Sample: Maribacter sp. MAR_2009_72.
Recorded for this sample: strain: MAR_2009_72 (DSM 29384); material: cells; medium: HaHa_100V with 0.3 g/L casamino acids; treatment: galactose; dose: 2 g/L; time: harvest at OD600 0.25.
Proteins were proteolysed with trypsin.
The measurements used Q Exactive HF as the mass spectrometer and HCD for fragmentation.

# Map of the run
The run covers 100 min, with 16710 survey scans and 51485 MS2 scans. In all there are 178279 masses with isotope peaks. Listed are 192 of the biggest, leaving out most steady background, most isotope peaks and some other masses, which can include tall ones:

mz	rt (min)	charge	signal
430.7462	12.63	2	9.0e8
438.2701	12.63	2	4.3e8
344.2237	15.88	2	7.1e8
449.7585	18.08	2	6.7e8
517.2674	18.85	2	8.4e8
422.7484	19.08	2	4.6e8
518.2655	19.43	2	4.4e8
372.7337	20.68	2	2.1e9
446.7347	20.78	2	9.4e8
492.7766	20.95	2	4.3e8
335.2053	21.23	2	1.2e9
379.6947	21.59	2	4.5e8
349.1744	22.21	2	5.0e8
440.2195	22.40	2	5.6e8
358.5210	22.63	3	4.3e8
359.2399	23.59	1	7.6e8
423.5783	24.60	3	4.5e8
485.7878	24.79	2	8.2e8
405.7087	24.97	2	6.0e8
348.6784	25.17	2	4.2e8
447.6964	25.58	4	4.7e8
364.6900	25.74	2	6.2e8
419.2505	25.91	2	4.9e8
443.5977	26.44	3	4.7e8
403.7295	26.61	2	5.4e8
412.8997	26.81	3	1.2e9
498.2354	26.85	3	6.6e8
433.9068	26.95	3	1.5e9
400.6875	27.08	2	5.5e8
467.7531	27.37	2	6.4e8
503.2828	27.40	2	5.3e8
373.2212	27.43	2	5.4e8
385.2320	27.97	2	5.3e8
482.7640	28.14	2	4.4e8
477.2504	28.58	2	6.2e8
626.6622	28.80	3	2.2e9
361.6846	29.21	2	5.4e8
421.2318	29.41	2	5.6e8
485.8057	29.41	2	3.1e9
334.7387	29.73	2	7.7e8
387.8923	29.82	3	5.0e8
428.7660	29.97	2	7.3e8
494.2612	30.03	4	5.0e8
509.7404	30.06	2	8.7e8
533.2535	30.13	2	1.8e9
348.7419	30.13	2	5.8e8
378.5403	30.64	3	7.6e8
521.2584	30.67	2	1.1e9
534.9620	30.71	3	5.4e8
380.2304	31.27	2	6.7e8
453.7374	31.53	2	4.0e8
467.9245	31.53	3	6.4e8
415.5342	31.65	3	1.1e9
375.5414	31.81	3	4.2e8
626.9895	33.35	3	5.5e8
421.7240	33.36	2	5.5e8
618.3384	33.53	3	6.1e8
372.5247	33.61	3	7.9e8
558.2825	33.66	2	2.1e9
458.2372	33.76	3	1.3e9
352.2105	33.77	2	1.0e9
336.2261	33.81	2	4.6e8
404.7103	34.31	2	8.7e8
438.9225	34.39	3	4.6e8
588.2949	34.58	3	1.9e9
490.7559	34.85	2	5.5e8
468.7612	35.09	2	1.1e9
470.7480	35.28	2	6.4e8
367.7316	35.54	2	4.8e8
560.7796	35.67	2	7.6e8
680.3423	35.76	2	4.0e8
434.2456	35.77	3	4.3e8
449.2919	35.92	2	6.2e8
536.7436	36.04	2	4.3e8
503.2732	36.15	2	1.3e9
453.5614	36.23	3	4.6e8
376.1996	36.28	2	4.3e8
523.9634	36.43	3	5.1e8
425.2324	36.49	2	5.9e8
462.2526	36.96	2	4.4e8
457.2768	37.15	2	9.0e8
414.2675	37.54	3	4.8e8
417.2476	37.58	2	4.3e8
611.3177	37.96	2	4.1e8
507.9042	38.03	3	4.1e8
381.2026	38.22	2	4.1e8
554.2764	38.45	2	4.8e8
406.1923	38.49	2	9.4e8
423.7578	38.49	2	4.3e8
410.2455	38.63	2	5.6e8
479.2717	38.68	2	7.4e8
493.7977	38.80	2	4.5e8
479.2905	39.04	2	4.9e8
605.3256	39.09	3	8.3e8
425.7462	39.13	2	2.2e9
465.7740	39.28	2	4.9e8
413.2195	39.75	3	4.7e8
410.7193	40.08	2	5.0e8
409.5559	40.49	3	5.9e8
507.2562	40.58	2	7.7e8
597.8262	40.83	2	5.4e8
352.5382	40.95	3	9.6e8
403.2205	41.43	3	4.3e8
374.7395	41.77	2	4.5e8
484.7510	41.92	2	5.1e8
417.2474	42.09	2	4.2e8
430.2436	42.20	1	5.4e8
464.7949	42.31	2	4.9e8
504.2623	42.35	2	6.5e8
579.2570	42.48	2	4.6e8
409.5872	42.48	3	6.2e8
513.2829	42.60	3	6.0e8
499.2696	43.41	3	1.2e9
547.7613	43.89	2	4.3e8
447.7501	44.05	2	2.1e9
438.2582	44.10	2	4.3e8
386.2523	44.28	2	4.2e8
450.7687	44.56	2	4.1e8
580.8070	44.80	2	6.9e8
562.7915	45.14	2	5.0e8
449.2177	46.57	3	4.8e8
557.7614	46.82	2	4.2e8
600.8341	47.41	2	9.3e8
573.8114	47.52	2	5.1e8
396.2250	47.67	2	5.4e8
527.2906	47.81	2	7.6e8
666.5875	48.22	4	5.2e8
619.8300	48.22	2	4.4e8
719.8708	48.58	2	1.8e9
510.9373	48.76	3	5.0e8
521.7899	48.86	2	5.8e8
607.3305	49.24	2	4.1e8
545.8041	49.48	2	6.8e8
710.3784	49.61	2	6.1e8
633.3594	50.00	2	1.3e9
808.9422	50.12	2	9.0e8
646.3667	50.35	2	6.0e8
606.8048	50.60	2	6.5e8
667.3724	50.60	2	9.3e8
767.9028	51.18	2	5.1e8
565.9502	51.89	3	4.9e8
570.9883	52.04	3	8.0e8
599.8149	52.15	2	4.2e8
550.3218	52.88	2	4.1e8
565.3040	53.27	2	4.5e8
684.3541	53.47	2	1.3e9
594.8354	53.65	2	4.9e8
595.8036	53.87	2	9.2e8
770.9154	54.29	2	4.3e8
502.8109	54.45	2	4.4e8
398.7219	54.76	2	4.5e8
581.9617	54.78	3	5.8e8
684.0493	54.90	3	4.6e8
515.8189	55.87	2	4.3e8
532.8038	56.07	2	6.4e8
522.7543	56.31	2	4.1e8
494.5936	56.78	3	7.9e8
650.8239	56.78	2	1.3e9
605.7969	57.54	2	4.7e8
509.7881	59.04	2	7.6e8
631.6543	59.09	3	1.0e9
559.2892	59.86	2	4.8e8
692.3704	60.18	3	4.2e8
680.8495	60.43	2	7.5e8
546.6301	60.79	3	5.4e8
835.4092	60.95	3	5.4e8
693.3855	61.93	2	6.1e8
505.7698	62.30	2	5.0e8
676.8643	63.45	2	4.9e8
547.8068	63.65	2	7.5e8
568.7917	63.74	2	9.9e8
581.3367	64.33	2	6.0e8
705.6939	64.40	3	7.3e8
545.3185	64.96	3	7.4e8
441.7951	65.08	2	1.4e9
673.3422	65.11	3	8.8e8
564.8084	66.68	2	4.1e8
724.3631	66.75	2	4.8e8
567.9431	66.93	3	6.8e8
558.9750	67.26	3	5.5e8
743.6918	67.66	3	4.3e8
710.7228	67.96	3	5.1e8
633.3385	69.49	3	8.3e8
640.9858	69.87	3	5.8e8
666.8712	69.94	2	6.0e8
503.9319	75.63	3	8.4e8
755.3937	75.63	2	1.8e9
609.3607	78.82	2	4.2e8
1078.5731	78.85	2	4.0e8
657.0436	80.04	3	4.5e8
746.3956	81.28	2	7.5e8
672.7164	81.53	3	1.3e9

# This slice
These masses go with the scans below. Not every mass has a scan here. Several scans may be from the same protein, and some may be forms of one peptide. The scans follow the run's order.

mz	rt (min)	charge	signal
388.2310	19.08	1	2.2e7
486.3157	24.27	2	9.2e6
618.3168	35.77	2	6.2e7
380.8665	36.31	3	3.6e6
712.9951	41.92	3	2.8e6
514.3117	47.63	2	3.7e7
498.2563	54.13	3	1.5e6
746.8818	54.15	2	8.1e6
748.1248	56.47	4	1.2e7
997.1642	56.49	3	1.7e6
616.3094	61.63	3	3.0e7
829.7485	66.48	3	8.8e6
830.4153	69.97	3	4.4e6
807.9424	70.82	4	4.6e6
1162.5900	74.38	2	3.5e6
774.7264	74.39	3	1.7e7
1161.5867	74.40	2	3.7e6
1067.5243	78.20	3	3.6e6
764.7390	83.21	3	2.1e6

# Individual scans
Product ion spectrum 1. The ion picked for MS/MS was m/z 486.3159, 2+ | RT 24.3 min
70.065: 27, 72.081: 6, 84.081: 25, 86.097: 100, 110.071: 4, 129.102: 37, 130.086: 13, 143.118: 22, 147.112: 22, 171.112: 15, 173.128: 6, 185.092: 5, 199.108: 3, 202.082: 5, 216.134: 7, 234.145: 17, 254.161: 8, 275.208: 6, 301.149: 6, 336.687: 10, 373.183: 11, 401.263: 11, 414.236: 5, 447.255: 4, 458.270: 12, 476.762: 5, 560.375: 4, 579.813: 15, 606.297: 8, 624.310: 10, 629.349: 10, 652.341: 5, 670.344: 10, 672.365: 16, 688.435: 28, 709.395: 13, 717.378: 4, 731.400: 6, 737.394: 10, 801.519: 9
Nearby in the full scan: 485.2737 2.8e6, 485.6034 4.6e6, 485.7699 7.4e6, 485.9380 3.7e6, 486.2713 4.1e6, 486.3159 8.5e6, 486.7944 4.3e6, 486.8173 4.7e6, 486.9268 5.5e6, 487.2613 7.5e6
Rank 1: GLIGATAIKK
Reliability: almost certain, 99%
What each peak is:
y1	147.112
y2	275.208
y5	560.375
y7	688.435
y8	801.519
y8^2+	401.263
b2	171.112
y1-H2O	129.102
y1-NH3	130.086
a2	143.118
int GATA	301.149
K-NH3 immonium	84.081
L/I immonium	86.097

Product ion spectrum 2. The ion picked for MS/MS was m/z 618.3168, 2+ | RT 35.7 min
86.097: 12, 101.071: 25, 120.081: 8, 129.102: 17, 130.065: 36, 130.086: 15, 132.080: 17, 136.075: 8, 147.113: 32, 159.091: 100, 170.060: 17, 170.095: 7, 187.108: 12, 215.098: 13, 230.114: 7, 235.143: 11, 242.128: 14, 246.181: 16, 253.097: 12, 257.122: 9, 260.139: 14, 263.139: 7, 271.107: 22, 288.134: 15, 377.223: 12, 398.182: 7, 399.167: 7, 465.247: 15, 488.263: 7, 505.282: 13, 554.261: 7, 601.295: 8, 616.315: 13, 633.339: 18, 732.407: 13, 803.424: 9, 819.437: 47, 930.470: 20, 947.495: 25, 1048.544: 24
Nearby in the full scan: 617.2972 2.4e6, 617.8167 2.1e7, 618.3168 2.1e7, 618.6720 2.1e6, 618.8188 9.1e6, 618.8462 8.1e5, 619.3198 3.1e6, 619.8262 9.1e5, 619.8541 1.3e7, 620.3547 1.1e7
Rank 1: WTQSVQQMVK via the M+1 peak
Reliability: almost certain, 99%
What each peak is:
y1	147.113
y2	246.181
y3	377.223
y4	505.282
y5	633.339
y6	732.407
y7	819.437
y8	947.495
y9	1048.544
b2	288.134
y1-H2O	129.102
y1-NH3	130.086
y5-NH3	616.315
y8-NH3	930.470
y8-H2O^2+	465.247
b3-H2O	398.182
b3-NH3	399.167
a2	260.139
int SV	187.108
int TQ	230.114
int QQ	257.122
Q immonium	101.071
W immonium	159.091

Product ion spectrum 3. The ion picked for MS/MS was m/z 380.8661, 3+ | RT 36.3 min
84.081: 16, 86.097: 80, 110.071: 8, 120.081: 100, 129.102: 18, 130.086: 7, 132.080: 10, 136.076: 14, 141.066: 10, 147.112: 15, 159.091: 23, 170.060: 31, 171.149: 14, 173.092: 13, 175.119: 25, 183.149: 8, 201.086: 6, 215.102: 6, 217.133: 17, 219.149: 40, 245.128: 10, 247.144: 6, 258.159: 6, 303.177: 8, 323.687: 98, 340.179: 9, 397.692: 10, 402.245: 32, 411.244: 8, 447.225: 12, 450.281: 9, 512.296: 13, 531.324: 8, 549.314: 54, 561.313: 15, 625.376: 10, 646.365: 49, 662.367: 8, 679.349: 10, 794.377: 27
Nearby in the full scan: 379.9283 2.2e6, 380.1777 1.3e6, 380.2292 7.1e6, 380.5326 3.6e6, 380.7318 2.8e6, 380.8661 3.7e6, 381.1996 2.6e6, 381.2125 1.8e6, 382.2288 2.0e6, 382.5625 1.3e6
Rank 1: no confident match

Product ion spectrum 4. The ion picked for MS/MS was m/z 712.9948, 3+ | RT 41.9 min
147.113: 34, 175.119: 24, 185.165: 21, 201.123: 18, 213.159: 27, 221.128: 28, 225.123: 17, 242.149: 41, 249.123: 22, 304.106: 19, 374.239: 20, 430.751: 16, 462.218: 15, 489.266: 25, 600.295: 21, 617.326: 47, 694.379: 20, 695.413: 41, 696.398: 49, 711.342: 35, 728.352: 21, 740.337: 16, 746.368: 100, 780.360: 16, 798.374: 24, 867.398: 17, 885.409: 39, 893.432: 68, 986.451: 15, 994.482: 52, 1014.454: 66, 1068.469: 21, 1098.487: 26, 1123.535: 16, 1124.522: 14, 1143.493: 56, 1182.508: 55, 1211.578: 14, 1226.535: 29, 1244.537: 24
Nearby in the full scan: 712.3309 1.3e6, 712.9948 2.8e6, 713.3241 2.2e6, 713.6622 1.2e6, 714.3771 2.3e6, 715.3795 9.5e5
Rank 1: IDRYYSSEETFEQDNIK
Reliability: almost certain, 99%
What each peak is:
y1	147.113
y3	374.239
y4	489.266
y5	617.326
y6	746.368
y7	893.432
y8	994.482
y9	1123.535
b5	711.342
b6	798.374
b7	885.409
b8	1014.454
b9	1143.493
b10	1244.537
y5-NH3	600.295
y6-H2O	728.352
b6-H2O	780.360
b7-H2O	867.398
b10-H2O	1226.535
a2	201.123
a8	986.451
int TF-CO	221.128
int TF	249.123

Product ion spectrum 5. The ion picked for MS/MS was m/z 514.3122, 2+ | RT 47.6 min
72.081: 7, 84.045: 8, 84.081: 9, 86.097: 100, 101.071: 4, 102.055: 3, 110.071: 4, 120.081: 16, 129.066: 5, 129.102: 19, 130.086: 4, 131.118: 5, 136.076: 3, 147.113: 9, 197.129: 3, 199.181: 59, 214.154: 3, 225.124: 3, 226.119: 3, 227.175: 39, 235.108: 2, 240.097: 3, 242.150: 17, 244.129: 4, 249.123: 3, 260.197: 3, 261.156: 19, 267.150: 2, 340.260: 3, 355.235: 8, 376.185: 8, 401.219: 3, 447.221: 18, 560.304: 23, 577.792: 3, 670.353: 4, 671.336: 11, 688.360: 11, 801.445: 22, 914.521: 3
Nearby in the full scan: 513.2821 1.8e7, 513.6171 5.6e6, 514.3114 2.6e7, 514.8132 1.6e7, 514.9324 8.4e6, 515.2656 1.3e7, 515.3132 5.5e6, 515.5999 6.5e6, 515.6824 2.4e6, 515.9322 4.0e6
Rank 1: LLLQIADNK
Reliability: almost certain, 99%
What each peak is:
y1	147.113
y2	261.156
y3	376.185
y4	447.221
y5	560.304
y6	688.360
y7	801.445
y8	914.521
b2	227.175
b3	340.260
y1-H2O	129.102
y1-NH3	130.086
y2-NH3	244.129
y6-H2O	670.353
y6-NH3	671.336
a2	199.181
int LQ-CO	214.154
int LQ	242.150
int LLQ	355.235
Q-NH3 immonium	84.045
K-NH3 immonium	84.081
L/I immonium	86.097
Q immonium	101.071

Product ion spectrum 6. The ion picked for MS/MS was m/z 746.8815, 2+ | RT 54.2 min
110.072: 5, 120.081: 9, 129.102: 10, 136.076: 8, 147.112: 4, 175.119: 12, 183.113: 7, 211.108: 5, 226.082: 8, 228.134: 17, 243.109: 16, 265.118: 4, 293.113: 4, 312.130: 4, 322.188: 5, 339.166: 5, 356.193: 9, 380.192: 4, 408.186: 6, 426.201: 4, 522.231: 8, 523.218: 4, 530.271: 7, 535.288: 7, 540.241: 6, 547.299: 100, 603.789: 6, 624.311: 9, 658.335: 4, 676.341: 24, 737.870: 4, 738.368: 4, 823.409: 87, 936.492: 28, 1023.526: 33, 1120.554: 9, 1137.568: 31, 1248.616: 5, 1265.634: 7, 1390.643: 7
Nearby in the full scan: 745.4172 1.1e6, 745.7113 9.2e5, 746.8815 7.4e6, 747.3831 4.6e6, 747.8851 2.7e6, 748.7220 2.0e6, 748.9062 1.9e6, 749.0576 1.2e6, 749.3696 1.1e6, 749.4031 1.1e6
Rank 1: LNQNSIFEPGAFR
Reliability: almost certain, 99%
What each peak is:
y1	175.119
y2	322.188
y5	547.299
y6	676.341
y7	823.409
y8	936.492
y9	1023.526
y10	1137.568
y11	1265.634
b2	228.134
b3	356.193
y5-NH3	530.271
y6-H2O	658.335
y11-H2O^2+	624.311
b2-NH3	211.108
b3-NH3	339.166
b5-NH3	540.241
precursor-H2O^2+	737.870
precursor-NH3^2+	738.368
int NQ	243.109
F immonium	120.081

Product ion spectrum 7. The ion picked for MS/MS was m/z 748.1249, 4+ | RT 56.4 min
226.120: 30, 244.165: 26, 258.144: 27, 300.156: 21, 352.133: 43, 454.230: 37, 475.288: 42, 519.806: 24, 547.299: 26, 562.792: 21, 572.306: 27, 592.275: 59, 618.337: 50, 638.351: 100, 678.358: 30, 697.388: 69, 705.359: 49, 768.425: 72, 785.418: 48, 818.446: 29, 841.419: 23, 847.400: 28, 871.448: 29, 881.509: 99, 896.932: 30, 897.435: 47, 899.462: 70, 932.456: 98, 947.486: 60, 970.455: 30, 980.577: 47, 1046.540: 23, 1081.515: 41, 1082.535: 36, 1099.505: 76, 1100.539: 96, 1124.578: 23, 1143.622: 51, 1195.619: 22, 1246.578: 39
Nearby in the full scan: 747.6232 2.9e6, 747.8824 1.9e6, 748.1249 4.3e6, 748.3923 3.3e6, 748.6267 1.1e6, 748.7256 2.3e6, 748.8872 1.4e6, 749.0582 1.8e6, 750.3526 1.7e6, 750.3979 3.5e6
Rank 1: LGIEHQYEEFPVGHGVAPQNFYSLQK via the M+2 peak
Reliability: highly likely, 90%
What each peak is:
y4	475.288
y5	638.351
y6	785.418
y7	899.462
y9	1124.578
y9^2+	562.792
y10	1195.619
y16^2+	871.448
b6	678.358
b7	841.419
b8	970.455
b9	1099.505
b10	1246.578
b15^2+	847.400
b16^2+	896.932
b17^2+	932.456
y2-NH3	258.144
int PQ	226.120
int GIE	300.156
int PVGHGV	547.299
b16^2+ isotope	897.435

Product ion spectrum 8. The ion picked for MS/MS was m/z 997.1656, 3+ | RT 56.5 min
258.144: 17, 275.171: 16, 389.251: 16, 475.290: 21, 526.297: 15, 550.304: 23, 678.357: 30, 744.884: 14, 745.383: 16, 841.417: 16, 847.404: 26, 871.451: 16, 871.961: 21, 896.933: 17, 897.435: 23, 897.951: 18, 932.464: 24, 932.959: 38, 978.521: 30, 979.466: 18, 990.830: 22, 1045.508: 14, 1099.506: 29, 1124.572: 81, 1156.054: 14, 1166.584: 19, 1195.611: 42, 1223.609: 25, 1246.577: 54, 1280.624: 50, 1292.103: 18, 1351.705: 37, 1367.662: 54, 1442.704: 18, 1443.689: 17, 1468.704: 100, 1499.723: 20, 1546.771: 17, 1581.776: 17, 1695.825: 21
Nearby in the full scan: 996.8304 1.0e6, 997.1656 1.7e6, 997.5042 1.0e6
Rank 1: LGIEHQYEEFPVGHGVAPQNFYSLQK via the M+2 peak
Reliability: almost certain, 99%
What each peak is:
y2	275.171
y4	475.290
y9	1124.572
y10	1195.611
y12	1351.705
y13^2+	744.884
y16^2+	871.451
b5	550.304
b6	678.357
b7	841.417
b9	1099.506
b10	1246.577
b12	1442.704
b13	1499.723
b15^2+	847.404
b16^2+	896.933
b17^2+	932.464
y2-NH3	258.144
b23-NH3^2+	1292.103
precursor-NH3^3+	990.830
y13^2+ isotope	745.383
y16^2+ isotope	871.961
b16^2+ isotope	897.435
b17^2+ isotope	932.959

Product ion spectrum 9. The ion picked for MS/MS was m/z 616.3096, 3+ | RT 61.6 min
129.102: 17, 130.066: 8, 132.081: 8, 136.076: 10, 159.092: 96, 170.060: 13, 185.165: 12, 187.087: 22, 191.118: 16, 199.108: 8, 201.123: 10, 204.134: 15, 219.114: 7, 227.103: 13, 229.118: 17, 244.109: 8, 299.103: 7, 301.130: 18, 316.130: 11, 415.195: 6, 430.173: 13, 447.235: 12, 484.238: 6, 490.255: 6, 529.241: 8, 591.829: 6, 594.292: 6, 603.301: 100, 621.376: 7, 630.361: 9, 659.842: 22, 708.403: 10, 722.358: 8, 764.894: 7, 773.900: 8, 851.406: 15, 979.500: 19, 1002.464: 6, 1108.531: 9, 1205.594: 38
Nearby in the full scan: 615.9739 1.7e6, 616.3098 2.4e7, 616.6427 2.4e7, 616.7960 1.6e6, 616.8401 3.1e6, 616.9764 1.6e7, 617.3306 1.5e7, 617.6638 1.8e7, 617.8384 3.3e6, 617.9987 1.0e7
Rank 1: GGWEVIPEKEFQGWGK
Reliability: almost certain, 99%
What each peak is:
y2	204.134
y4	447.235
y6	722.358
y7	851.406
y8	979.500
y8^2+	490.255
y10	1205.594
y10^2+	603.301
y11^2+	659.842
y13^2+	773.900
b3	301.130
b4	430.173
b5	529.241
y1-H2O	129.102
y10-H2O^2+	594.292
y13-H2O^2+	764.894
int PE-CO	199.108
int EV-CO	201.123
int PE	227.103
int EV	229.118
int GW	244.109
int WE	316.130
int WEV	415.195
int PEKE	484.238
W immonium	159.092

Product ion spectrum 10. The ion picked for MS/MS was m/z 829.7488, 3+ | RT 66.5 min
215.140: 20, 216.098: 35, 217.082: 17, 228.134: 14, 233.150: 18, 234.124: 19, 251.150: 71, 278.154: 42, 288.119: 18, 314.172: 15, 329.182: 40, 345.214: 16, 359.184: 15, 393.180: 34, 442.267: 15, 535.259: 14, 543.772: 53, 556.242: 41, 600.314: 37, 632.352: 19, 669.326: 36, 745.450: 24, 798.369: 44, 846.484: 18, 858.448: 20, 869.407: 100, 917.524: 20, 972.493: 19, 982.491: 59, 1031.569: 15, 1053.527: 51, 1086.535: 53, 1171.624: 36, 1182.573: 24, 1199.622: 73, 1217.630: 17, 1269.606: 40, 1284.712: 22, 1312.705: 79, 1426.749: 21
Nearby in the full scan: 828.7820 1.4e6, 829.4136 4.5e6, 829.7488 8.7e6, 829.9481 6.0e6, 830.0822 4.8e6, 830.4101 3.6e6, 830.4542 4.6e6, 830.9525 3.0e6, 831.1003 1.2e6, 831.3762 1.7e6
Rank 1: LHPLGNLTANGESEALAELYDMK via the M+1 peak
Reliability: almost certain, 99%
What each peak is:
y2	278.154
y3	393.180
y4	556.242
y5	669.326
y6	798.369
y7	869.407
y8	982.491
y9	1053.527
y10	1182.573
y11	1269.606
b2	251.150
b6	632.352
b8	846.484
b9	917.524
b10	1031.569
b12	1217.630
b12-H2O	1199.622
b12-H2O^2+	600.314
int LT	215.140
int ES	217.082
int NL	228.134
int SEA	288.119
int EAL	314.172
int NLT	329.182

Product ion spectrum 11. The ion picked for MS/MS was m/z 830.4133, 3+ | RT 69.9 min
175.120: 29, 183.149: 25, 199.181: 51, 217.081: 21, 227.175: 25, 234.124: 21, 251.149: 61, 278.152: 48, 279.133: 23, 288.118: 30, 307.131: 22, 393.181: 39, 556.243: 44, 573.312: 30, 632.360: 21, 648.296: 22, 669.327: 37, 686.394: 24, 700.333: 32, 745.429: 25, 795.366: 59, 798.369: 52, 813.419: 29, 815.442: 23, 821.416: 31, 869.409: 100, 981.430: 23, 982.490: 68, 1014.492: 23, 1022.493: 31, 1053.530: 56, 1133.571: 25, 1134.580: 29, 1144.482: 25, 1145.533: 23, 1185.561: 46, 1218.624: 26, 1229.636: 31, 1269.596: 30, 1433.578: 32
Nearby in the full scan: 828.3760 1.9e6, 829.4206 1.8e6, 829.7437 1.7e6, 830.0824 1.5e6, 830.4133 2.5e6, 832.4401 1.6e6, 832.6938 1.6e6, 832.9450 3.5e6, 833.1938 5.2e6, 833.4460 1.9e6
Rank 1: LHPLGNLTAN[Deamidated]GESEALAELYDMK via the M+2 peak
Reliability: more likely than not, 75%
Could also be: LHPLGNLTANGESEALAELYDMK via the M+3 peak [less likely, 15%]
What each peak is, taking the likeliest candidate:
y2	278.152
y3	393.181
y4	556.243
y5	669.327
y6	798.369
y7	869.409
y8	982.490
y9	1053.530
y11	1269.596
b2	251.149
b6	632.360
b7	745.429
b12	1218.624
int ES	217.081
int TAN[Deamidated]	288.118

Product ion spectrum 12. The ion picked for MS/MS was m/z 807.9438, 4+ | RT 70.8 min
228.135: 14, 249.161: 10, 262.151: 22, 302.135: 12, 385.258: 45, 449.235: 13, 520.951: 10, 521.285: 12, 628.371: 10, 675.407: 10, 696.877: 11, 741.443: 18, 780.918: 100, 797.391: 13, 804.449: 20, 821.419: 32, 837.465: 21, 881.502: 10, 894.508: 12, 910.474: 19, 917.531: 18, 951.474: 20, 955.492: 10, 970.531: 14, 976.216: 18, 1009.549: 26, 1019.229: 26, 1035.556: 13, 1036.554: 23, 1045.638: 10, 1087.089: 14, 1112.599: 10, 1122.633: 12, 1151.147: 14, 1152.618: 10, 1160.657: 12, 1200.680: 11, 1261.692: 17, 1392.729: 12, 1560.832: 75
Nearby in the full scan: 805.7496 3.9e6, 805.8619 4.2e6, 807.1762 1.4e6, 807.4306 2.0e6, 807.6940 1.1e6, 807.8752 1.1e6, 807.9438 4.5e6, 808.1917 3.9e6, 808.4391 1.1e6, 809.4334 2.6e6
Rank 1: TAEGEVQIVKGETVLLPAMTDKIELLSSGAK via the M+1 peak
Reliability: almost certain, 98%
What each peak is:
y5	449.235
y7	675.407
y8	804.449
y9	917.531
y10	1045.638
y11	1160.657
y12	1261.692
y13	1392.729
y13^2+	696.877
y15	1560.832
y15^2+	780.918
y15^3+	520.951
y16^2+	837.465
y21^2+	1087.089
y22^2+	1151.147
y23^2+	1200.680
y28^3+	976.216
y29^3+	1019.229
b3	302.135
b11	1112.599
int VQ	228.135
y15^3+ isotope	521.285

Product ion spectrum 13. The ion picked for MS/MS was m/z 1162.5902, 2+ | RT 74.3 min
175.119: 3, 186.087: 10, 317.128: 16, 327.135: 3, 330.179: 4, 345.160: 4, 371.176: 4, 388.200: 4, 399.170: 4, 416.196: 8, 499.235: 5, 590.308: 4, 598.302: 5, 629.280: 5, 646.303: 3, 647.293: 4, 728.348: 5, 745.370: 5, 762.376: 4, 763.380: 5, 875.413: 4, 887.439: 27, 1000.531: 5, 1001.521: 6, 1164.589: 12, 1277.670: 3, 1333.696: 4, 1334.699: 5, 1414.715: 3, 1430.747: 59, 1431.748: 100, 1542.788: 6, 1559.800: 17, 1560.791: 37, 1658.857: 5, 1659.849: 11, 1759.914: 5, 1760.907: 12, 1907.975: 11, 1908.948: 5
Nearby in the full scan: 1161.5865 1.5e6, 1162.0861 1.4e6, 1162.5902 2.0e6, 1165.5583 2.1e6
Rank 1: ANMVFTVEPGIYIPAENMGIR via the M+2 peak
Reliability: almost certain, 99%
From: Xaa-Pro aminopeptidase (SAMN05192545_3294, A0ABY0UWX7, Maribacter dokdonensis)
What each peak is:
y1	175.119
y5	590.308
y8	887.439
y9	1000.531
y12	1333.696
y13	1430.747
y14	1559.800
y15	1658.857
y16	1759.914
b2	186.087
b3	317.128
b4	416.196
b7	763.380
b4-NH3	399.170
b6-H2O	646.303
b7-H2O	745.370
a4	388.200
int NMV	345.160
y12 isotope	1334.699
y13 isotope	1431.748
y14 isotope	1560.791
y15 isotope	1659.849
y16 isotope	1760.907

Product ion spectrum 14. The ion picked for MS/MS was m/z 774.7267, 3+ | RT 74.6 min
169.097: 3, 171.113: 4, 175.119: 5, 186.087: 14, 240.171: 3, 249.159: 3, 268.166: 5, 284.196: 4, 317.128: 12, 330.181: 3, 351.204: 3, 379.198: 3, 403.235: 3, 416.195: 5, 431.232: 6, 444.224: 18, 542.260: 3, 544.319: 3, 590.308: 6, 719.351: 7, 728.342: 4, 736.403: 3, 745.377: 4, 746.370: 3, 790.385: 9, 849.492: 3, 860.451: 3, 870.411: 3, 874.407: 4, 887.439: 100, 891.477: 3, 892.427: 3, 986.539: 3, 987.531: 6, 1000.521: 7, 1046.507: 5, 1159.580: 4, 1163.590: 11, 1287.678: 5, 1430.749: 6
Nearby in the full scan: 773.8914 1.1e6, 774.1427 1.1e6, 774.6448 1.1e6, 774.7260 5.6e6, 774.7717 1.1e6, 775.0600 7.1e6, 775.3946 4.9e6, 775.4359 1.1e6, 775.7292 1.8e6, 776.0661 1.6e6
Rank 1: ANMVFTVEPGIYIPAENMGIR
Reliability: almost certain, 99%
From: Xaa-Pro aminopeptidase (SAMN05192545_3294, A0ABY0UWX7, Maribacter dokdonensis)
What each peak is:
y1	175.119
y5	590.308
y6	719.351
y7	790.385
y8	887.439
y8^2+	444.224
y9	1000.521
y10	1163.590
y13	1430.749
b2	186.087
b3	317.128
b4	416.195
b8	892.427
b10	1046.507
b11	1159.580
y8-NH3	870.411
b7-H2O	745.377
b8-H2O	874.407
int PA	169.097
int GI	171.113
int PGI	268.166
int PGIY	431.232

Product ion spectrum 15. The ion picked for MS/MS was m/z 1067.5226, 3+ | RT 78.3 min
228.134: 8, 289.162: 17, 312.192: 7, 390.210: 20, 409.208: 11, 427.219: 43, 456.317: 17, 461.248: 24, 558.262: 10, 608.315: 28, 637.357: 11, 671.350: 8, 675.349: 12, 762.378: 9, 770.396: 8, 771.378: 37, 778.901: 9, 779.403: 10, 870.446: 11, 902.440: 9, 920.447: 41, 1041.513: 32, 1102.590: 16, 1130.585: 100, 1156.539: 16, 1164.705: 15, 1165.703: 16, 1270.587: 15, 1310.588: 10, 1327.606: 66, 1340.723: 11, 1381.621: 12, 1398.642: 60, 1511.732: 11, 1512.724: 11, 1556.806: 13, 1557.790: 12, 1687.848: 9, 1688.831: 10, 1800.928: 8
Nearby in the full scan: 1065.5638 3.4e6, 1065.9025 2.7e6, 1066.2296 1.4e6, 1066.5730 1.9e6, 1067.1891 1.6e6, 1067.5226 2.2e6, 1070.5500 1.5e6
Rank 1: REEFLSGTPLPLTDMIAGNDGNVYFATGGR via the M+2 peak
Reliability: almost certain, 99%
What each peak is:
y3	289.162
y4	390.210
y5	461.248
y6	608.315
y7	771.378
y8	870.446
y10	1041.513
y11	1156.539
y12	1270.587
y13	1327.606
y14	1398.642
y15	1511.732
b5	675.349
b6	762.378
b8	920.447
b10	1130.585
b12	1340.723
b14	1556.806
b14^2+	778.901
b15	1687.848
b16	1800.928
b29^2+	1512.724
y8-NH3^2+	427.219
y13-NH3	1310.588
y14-NH3	1381.621
b8-H2O	902.440
b14-NH3^2+	770.396
a10	1102.590
int TPL	312.192
int PLTDM	558.262
int PLPLTD	637.357
b14^2+ isotope	779.403

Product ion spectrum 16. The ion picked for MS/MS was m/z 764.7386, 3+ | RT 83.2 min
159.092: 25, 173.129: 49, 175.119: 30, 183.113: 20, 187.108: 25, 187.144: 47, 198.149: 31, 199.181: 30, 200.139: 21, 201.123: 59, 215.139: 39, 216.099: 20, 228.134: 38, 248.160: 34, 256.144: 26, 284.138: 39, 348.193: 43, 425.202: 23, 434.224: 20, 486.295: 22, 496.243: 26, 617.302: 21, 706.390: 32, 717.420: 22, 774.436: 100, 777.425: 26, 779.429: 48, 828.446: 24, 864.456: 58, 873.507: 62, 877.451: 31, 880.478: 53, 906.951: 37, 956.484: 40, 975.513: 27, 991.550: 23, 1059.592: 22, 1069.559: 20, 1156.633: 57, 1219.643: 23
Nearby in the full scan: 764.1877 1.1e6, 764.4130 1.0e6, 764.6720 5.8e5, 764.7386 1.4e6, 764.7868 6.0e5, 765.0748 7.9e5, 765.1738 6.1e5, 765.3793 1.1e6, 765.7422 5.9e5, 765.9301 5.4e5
Rank 1: SIFIGLN[Deamidated]GDFAPWVGGLIADTK
Reliability: about even, 60%
Could also be: SIFIGLNGDFAPWVGGLIADTK via the M+1 peak [less likely, 25%]
What each peak is, taking the likeliest candidate:
y2	248.160
y4	434.224
y7	717.420
y8	774.436
y9	873.507
y10	1059.592
y11	1156.633
b2	201.123
b3	348.193
b2-H2O	183.113
a2	173.129
int GGL	228.134
W immonium	159.092

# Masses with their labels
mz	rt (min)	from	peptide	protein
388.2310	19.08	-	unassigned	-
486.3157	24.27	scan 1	GLIGATAIKK	-
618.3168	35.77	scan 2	WTQSVQQMVK via the M+1 peak	-
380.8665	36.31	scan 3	unassigned	-
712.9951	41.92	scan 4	IDRYYSSEETFEQDNIK	-
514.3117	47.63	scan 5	LLLQIADNK	-
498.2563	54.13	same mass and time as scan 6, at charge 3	LNQNSIFEPGAFR	-
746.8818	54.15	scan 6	LNQNSIFEPGAFR	-
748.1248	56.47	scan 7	LGIEHQYEEFPVGHGVAPQNFYSLQK via the M+2 peak	-
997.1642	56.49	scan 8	LGIEHQYEEFPVGHGVAPQNFYSLQK via the M+2 peak	-
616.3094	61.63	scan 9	GGWEVIPEKEFQGWGK	-
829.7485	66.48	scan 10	LHPLGNLTANGESEALAELYDMK via the M+1 peak	-
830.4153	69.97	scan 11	LHPLGNLTAN[Deamidated]GESEALAELYDMK via the M+2 peak (uncertain)	-
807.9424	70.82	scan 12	TAEGEVQIVKGETVLLPAMTDKIELLSSGAK via the M+1 peak	-
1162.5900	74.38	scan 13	ANMVFTVEPGIYIPAENMGIR via the M+2 peak	Xaa-Pro aminopeptidase (A0ABY0UWX7)
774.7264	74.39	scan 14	ANMVFTVEPGIYIPAENMGIR	Xaa-Pro aminopeptidase (A0ABY0UWX7)
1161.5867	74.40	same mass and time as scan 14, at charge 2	ANMVFTVEPGIYIPAENMGIR	Xaa-Pro aminopeptidase (A0ABY0UWX7)
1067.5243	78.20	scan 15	REEFLSGTPLPLTDMIAGNDGNVYFATGGR via the M+2 peak	-
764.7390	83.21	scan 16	SIFIGLN[Deamidated]GDFAPWVGGLIADTK (uncertain)	-